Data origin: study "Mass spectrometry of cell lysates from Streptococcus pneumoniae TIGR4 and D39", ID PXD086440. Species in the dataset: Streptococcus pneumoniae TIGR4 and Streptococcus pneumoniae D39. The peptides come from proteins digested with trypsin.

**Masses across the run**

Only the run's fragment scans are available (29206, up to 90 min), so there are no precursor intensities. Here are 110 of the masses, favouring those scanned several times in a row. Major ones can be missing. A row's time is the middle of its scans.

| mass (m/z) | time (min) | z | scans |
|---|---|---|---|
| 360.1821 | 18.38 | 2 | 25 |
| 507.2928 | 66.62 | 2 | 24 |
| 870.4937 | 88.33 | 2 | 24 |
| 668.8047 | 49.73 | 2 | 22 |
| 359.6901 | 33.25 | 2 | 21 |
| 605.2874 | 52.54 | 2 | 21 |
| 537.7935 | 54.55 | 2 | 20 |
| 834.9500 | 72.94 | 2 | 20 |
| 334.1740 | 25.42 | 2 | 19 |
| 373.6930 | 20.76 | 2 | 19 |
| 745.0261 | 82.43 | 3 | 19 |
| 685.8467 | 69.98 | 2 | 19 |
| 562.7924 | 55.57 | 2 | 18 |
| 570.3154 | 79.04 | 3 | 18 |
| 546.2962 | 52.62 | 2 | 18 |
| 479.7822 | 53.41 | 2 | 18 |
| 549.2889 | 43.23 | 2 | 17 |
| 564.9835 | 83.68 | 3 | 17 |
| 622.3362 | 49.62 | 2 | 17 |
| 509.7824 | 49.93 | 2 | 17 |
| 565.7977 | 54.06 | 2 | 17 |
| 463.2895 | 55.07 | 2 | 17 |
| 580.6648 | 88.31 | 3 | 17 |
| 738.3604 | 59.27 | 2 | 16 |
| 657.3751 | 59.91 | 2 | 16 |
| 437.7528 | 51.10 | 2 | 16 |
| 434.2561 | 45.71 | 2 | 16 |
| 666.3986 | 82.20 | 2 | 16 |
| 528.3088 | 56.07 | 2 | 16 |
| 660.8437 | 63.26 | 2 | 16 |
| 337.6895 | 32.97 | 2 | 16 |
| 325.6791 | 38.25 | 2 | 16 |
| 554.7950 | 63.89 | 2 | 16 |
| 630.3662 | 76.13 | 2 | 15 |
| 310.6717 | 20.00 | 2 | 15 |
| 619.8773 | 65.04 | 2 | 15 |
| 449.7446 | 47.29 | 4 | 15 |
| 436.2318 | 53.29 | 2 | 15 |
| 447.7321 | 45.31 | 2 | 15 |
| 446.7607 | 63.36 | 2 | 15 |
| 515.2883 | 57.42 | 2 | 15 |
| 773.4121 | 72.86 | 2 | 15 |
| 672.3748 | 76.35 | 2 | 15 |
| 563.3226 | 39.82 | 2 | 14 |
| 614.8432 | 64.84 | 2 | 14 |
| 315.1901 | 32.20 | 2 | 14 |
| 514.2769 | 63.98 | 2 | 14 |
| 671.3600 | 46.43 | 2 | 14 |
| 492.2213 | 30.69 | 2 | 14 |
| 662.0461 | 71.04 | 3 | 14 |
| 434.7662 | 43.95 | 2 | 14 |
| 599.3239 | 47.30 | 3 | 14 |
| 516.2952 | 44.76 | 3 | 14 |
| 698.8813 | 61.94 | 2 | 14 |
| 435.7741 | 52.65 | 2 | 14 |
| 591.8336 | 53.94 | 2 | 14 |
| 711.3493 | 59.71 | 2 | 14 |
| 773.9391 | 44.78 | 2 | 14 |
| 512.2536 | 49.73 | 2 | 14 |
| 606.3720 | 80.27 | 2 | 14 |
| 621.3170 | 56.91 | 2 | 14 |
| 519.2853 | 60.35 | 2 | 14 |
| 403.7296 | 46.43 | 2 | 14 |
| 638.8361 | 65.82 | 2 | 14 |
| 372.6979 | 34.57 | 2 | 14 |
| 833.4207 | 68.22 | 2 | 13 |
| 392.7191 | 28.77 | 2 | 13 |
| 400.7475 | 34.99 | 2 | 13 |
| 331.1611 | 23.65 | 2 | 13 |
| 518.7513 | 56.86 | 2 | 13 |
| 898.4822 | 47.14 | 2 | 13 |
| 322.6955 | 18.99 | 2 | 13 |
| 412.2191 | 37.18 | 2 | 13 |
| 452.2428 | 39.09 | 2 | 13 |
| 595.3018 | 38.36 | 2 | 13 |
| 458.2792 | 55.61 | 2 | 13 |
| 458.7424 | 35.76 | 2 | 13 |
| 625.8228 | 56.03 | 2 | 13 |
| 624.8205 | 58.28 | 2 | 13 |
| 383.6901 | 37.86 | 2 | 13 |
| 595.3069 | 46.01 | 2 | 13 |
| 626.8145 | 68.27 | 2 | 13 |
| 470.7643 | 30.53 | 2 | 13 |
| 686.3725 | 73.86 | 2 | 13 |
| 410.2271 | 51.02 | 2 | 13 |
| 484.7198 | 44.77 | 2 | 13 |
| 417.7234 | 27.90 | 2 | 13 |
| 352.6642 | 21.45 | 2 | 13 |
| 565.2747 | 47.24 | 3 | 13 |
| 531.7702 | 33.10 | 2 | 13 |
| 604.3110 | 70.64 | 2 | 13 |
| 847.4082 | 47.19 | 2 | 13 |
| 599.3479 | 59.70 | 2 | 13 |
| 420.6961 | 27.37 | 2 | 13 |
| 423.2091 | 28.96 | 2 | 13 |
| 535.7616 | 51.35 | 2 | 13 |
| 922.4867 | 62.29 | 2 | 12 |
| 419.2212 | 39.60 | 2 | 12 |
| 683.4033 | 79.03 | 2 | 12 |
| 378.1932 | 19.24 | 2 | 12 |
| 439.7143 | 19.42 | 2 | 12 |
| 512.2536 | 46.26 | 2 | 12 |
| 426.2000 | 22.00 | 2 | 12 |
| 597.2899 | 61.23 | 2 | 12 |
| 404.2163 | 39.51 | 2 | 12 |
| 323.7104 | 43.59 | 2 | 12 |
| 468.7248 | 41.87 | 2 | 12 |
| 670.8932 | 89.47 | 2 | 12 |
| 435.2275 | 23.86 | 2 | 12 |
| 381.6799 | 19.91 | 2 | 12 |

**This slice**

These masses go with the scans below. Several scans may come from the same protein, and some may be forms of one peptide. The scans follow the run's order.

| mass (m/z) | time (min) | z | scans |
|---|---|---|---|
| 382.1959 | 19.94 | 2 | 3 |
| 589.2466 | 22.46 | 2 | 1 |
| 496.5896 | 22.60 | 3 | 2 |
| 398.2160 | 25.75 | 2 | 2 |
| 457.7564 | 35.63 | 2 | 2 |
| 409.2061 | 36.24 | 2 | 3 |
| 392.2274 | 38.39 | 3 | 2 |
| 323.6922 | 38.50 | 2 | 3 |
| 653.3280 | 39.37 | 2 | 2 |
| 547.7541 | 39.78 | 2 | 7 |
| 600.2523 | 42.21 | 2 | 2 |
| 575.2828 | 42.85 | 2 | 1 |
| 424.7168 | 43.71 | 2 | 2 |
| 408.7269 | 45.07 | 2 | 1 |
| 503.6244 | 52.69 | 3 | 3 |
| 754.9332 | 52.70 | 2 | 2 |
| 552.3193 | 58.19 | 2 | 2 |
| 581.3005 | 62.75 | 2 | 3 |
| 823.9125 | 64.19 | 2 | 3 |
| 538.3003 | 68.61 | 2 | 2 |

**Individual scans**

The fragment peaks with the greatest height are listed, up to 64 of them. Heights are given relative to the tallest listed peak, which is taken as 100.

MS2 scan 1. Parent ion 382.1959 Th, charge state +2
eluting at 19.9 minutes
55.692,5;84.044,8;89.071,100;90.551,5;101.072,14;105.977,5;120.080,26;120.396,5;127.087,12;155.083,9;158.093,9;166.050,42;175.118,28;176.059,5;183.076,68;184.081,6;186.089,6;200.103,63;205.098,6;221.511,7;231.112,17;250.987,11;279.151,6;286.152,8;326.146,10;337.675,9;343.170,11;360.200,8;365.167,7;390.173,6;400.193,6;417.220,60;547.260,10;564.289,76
What each peak is: 564.29: y5 | 183.08: b2-17 | 200.10: b2 | 417.22: y4 | 175.12: y1 | 120.08: F immonium | 101.07: Q immonium | 343.17: y3-17 | 547.26: y5-17 | 158.09: y1-17 | 84.04: Q-17 immonium | 286.15: y2-17 | 360.20: y3 | 186.09: int(GQ) | 184.08: b2-17 iso1 | 205.10: int(FG) | 400.19: y4-17
Putative peptide: AQFGGQR 99%

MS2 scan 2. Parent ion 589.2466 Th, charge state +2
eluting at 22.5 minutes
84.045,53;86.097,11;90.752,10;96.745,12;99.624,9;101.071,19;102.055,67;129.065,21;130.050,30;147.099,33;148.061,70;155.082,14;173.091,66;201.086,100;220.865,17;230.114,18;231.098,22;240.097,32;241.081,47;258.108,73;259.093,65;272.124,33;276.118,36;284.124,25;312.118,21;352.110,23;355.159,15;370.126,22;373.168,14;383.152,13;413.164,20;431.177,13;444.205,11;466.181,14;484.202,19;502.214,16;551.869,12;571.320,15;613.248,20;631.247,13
What each peak is: 201.09: b2 | 258.11: y2-18 | 148.06: y1 | 102.06: E immonium | 173.09: a2 | 259.09: y2-17 | 84.05: E-18 immonium | 276.12: y2 | 272.12: b3 | 130.05: y1-18 | 231.10: int(TE) | 613.25: b6-18 | 484.20: b5-18 | 101.07: Q immonium | 502.21: b5 | 355.16: b4-18 | 373.17: b4 | 631.25: b6 | 431.18: int(EATE)
Putative peptide: AEATEEAAEQE 99%

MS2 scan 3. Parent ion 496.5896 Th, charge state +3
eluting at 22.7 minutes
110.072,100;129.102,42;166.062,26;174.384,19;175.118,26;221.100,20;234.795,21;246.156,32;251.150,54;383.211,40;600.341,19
What each peak is: 110.07: H immonium | 251.15: b2 | 383.21: y3 | 246.16: y2 | 175.12: y1
Putative peptide: LHHM(ox)VDDKLHAR 90%

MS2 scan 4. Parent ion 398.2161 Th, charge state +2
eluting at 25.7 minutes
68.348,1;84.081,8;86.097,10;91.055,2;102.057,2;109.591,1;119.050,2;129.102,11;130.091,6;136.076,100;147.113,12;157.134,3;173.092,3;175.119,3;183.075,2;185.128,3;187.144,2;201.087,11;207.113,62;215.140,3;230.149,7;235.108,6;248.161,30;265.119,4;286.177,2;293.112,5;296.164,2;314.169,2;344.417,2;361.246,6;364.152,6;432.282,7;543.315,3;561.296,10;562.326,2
What each peak is: 136.08: Y immonium | 207.11: a2 | 248.16: y2 | 147.11: y1 | 201.09: int(EA) | 129.10: y1-18 | 86.10: L/I immonium | 84.08: K-17 immonium | 230.15: y2-18 | 432.28: y4 | 364.15: b3 | 361.25: y3 | 235.11: b2 | 293.11: int(YE) | 265.12: int(YE-28) | 215.14: int(IT) | 543.32: y5-18 | 173.09: int(EA-28) | 157.13: int(AI-28) | 185.13: int(AI) | 286.18: int(AIT) | 183.08: int(EA-18) | 187.14: int(IT-28) | 314.17: int(EAI) | 102.06: E immonium
Putative peptide: AYEAITK 99%

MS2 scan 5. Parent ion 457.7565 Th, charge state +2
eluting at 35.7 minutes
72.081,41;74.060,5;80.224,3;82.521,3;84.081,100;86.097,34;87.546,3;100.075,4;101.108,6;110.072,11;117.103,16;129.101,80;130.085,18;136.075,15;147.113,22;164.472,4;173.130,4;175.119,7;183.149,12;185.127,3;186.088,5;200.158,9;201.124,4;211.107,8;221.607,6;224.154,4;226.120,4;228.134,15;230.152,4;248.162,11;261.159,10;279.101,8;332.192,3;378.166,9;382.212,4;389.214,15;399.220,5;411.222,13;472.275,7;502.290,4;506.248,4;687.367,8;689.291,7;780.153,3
What each peak is: 84.08: K-17 immonium | 129.10: y1-18 | 72.08: V immonium | 86.10: L/I immonium | 147.11: y1 | 130.09: y1-17 | 389.21: y4 | 228.13: b2 | 261.16: y2 | 211.11: b2-17 | 687.37: y7 | 101.11: K immonium | 502.29: y5 | 332.19: y3
Putative peptide: VQANIGANK 99%

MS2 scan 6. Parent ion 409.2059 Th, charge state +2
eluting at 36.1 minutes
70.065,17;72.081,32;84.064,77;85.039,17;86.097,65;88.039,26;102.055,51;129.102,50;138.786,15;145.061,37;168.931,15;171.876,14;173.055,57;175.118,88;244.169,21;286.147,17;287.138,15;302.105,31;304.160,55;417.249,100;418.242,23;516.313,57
What each peak is: 417.25: y3 | 175.12: y1 | 86.10: L/I immonium | 516.31: y4 | 173.06: b2 | 304.16: y2 | 102.06: E immonium | 145.06: a2 | 72.08: V immonium | 88.04: a1 | 286.15: y2-18 | 287.14: y2-17
Putative peptide: DGEVIER 99%

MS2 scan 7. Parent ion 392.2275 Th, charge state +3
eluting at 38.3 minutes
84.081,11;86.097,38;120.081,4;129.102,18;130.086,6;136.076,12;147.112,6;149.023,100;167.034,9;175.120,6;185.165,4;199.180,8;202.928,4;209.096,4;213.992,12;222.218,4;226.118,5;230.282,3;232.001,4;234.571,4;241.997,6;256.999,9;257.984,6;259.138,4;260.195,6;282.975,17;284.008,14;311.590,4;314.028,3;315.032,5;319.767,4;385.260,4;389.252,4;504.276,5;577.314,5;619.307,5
What each peak is: no assignments
Putative peptide: no peptide assigned

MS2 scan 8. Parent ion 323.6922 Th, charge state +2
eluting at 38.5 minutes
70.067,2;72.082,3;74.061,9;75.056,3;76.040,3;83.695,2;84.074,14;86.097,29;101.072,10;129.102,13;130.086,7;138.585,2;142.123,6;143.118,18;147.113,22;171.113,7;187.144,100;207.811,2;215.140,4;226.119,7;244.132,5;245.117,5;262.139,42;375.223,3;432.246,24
What each peak is: no assignments
Putative peptide: not identified

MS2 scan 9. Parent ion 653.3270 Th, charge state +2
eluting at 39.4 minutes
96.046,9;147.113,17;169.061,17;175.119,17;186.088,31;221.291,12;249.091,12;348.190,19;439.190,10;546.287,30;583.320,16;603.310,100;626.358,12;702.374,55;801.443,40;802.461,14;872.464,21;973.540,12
What each peak is: 603.31: y7 | 702.37: y8 | 801.44: y9 | 186.09: b2 | 546.29: y6 | 348.19: y4 | 169.06: b2-17 | 147.11: y1 | 973.54: y11 | 249.09: int(M(ox)T)
Putative peptide: GQM(ox)TAVVGPTGSGK 99%

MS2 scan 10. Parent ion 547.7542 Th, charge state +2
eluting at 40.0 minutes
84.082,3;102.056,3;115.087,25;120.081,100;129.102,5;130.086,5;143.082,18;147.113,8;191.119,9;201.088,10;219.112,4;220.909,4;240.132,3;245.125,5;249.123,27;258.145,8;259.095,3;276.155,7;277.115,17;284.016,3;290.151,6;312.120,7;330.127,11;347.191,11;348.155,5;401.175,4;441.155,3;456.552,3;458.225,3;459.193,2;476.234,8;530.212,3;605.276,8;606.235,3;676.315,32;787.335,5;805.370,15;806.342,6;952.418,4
What each peak is: 120.08: F immonium | 676.32: y6 | 115.09: a2 | 143.08: b2 | 805.37: y7 | 330.13: int(EAE) | 347.19: y3 | 201.09: int(EA) | 191.12: int(AF-28) | 476.23: y4 | 605.28: y5 | 147.11: y1 | 258.15: y2-18 | 312.12: int(EAE-18) | 276.16: y2 | 290.15: b3 | 129.10: y1-18 | 130.09: y1-17 | 787.34: y7-18 | 348.16: int(AFE) | 401.18: b4-18 | 219.11: int(AF) | 952.42: y8 | 84.08: K-17 immonium | 102.06: E immonium | 259.10: int(EE) | 458.23: y4-18
Putative peptide: AAFEAEEAEK 99%

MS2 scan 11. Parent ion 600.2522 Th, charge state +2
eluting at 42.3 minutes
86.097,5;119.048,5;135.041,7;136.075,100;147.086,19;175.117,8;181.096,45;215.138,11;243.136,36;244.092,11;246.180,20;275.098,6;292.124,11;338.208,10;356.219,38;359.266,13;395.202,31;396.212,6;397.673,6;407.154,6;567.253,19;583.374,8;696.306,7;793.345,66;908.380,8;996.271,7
What each peak is: 136.08: Y immonium | 793.35: y7 | 395.20: y3 | 567.25: y5 | 292.12: b2 | 244.09: int(QD) | 175.12: y1 | 908.38: y8 | 696.31: y6 | 407.15: b3 | 275.10: b2-17
Putative peptide: YQDPEGDYGR 99%

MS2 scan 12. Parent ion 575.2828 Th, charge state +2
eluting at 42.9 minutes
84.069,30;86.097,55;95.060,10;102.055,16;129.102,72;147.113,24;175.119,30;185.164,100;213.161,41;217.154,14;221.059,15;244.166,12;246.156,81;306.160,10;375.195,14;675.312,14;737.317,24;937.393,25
What each peak is: 185.16: a2 | 86.10: L/I immonium | 213.16: b2 | 175.12: y1 | 937.39: y8 | 737.32: y6 | 102.06: E immonium | 306.16: y2
Putative peptide: VIAESTNEMR 90%

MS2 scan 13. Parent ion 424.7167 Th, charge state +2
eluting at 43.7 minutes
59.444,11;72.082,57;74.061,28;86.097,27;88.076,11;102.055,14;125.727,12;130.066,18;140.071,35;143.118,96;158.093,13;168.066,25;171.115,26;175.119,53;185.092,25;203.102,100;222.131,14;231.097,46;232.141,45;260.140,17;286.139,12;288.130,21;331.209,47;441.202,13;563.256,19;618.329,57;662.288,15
What each peak is: 203.10: a2 | 72.08: V immonium | 175.12: y1 | 331.21: y3 | 231.10: b2 | 232.14: y2 | 74.06: a1 | 102.06: E immonium | 158.09: y1-17
Putative peptide: TETWVGR 98%

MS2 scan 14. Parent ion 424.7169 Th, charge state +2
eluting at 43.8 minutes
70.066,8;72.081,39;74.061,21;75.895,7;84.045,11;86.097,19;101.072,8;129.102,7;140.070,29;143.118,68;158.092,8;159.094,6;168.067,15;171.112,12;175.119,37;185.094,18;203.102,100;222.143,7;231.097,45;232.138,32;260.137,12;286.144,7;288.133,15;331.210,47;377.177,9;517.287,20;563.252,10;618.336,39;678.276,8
Same precursor as scan 13 and at about the same time. Shared peaks include that scan's b2, y1, y2 and y3.
What each peak is: 203.10: a2 | 331.21: y3 | 231.10: b2 | 72.08: V immonium | 618.34: y5 | 175.12: y1 | 232.14: y2 | 74.06: a1 | 517.29: y4 | 288.13: int(TW) | 84.05: E-18 immonium | 158.09: y1-17 | 159.09: W immonium
Putative peptide: TETWVGR 99%

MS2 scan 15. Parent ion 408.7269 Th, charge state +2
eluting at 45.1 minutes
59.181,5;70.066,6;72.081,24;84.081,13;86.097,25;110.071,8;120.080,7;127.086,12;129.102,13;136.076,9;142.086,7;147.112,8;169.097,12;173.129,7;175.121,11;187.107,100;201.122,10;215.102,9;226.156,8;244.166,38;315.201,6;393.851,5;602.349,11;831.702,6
What each peak is: 187.11: a2 | 244.17: y2 | 86.10: L/I immonium | 72.08: V immonium | 129.10: y1-18 | 84.08: K-17 immonium | 169.10: int(AP) | 602.35: y6 | 201.12: int(SI) | 215.10: b2 | 147.11: y1 | 226.16: y2-18 | 173.13: int(SI-28) | 70.07: P immonium | 315.20: y3
Putative peptide: DVSISAPK 99%

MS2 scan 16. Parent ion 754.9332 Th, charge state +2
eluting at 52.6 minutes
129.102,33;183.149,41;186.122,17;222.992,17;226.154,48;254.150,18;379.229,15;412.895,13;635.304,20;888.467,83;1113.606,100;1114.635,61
What each peak is: 1113.61: y10 | 888.47: y8 | 226.15: int(KP) | 635.30: y5 | 254.15: int(PGV) | 186.12: b2 | 379.23: b4-17
Putative peptide: GKPIPKPGVPESFR 90%

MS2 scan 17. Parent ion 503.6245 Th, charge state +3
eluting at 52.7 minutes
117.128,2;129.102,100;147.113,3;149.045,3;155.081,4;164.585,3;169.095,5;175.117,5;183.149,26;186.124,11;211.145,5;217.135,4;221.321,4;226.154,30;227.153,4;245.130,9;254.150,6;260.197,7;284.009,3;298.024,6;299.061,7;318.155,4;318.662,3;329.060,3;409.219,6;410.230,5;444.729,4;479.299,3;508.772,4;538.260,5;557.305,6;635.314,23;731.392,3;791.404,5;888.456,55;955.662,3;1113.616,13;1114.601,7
The same neutral mass as scan 16, in a different charge state and at about the same time. Recurring here: scan 16's b2, y5, y8 and y10.
What each peak is: 888.46: y8 | 635.31: y5 | 1113.62: y10 | 186.12: b2 | 254.15: int(PGV) | 409.22: y3 | 557.31: y10^2 | 169.10: b2-17 | 538.26: y4 | 791.40: y7 | 175.12: y1 | 444.73: y8^2 | 318.16: y5^2 | 508.77: y9^2 | 479.30: int(PKPGV)
Putative peptide: GKPIPKPGVPESFR 99%

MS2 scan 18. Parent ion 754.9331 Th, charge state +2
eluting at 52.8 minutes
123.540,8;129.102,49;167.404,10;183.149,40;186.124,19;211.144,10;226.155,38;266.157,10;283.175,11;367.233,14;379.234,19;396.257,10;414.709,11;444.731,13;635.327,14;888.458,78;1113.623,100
Same neutral mass as scan 17, at another charge and at about the same time. The peaks in common include scan 17's b2, y5, y8, y8^2 and y10.
What each peak is: 1113.62: y10 | 888.46: y8 | 183.15: int(PI-28) | 226.16: int(KP) | 186.12: b2 | 379.23: b4-17 | 635.33: y5 | 444.73: y8^2 | 283.18: b3 | 211.14: int(PI) | 396.26: b4
Putative peptide: GKPIPKPGVPESFR 90%

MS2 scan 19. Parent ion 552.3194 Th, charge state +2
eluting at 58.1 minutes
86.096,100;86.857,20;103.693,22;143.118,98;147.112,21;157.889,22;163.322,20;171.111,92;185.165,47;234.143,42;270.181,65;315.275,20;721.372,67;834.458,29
What each peak is: 86.10: L/I immonium | 143.12: a2 | 171.11: b2 | 721.37: y7 | 270.18: b3 | 234.14: y2 | 834.46: y8 | 147.11: y1
Putative peptide: GLVIGSETLSK 99%

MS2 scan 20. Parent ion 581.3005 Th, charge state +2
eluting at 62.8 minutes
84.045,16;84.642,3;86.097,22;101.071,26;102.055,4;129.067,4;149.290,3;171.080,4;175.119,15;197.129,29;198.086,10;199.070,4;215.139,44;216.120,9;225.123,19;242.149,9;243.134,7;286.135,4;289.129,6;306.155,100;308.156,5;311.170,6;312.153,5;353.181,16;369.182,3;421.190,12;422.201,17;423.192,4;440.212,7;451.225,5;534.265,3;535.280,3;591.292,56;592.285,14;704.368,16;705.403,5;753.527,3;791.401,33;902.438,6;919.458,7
What each peak is: 306.16: y2 | 591.29: y5 | 215.14: a2 | 791.40: y7 | 101.07: Q immonium | 86.10: L/I immonium | 225.12: b2-18 | 84.05: E-18 immonium | 353.18: b3-18 | 704.37: y6 | 175.12: y1 | 421.19: y3 | 242.15: int(LQ) | 440.21: b4-18 | 243.13: b2 | 919.46: y8 | 289.13: y2-17 | 902.44: y8-17 | 451.23: y8-18^2 | 286.14: int(GLD) | 102.06: a1 | 534.27: y4
Putative peptide: ELQSLGLDMR 99%

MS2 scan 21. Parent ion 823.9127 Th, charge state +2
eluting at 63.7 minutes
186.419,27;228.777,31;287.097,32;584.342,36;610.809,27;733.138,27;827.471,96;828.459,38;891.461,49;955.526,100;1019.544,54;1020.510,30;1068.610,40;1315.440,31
What each peak is: 955.53: y9-64 | 827.47: y8-64 | 1019.54: y9 | 891.46: y8 | 1068.61: y10-64
Putative peptide: VNGDELQSGVNM(ox)LVR 60%

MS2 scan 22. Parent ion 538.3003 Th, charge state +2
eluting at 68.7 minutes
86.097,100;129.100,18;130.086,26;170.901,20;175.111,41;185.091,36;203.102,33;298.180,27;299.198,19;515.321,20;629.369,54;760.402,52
What each peak is: 86.10: L/I immonium | 629.37: y5 | 760.40: y6 | 175.11: a2 | 185.09: b2-18 | 203.10: b2 | 298.18: b3-18 | 515.32: y4
Putative peptide: TTIMNLINR 99%

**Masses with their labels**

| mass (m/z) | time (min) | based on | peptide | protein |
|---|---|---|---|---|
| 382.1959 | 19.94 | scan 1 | AQFGGQR | rpoB |
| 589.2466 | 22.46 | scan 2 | AEATEEAAEQE | rpoB |
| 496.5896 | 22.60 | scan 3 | LHHM(ox)VDDKLHAR | rpoB |
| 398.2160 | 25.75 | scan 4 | AYEAITK | rpoB |
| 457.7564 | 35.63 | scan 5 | VQANIGANK | fabH |
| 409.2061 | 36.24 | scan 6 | DGEVIER | ABC transporter, ATP-binding/permease protein (A0A0H2ZMU4) |
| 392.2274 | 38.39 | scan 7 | no label | - |
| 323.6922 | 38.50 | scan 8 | no label | - |
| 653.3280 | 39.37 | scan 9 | GQM(ox)TAVVGPTGSGK | ABC transporter, ATP-binding/permease protein (A0A0H2ZMU4) |
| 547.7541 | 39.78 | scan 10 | AAFEAEEAEK | rpoB |
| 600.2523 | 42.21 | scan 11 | YQDPEGDYGR | Transcriptional regulator, putative (A0A0H2ZNL9) |
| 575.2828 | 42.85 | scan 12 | VIAESTNEMR | ABC transporter, ATP-binding/permease protein (A0A0H2ZMU4) |
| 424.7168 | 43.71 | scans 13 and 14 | TETWVGR | Transcriptional regulator, putative (A0A0H2ZNL9) |
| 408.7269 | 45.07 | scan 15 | DVSISAPK | ABC transporter, ATP-binding/permease protein (A0A0H2ZMU4) |
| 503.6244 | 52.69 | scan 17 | GKPIPKPGVPESFR | rpoB |
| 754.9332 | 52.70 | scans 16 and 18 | GKPIPKPGVPESFR | rpoB |
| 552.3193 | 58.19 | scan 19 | GLVIGSETLSK | fabH |
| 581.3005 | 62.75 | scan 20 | ELQSLGLDMR | rpoB |
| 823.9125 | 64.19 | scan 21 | VNGDELQSGVNM(ox)LVR (uncertain) | rpoB, if the peptide is right |
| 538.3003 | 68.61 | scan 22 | TTIMNLINR | ABC transporter, ATP-binding/permease protein (A0A0H2ZMU4) |

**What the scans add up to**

- Scans 1, 2, 3, 4, 10, 16, 17, 18 and 20: 7 peptides of DNA-directed RNA polymerase subunit beta (rpoB, Q97NQ7). These scans cover residues 1036-1047, 1064-1070, 1105-1125, 1130-1139, 1180-1189 and 1193-1203 of its 1203 residues. Scan 21 may belong here too.
- Scans 5 and 19: 2 peptides of Beta-ketoacyl-[acyl-carrier-protein] synthase III (fabH, Q04M58). These scans cover residues 94-102 and 134-144 of its 324 residues.
- Scans 6, 9, 12, 15 and 22: 5 peptides of ABC transporter, ATP-binding/permease protein (SPD_1900, A0A0H2ZMU4). These scans cover residues 93-102, 367-397 and 558-564 of its 588 residues.
- Scans 11, 13 and 14: 2 peptides of Transcriptional regulator, putative (SPD_1741, A0A0H2ZNL9). These scans cover residues 70-76 and 205-214 of its 338 residues.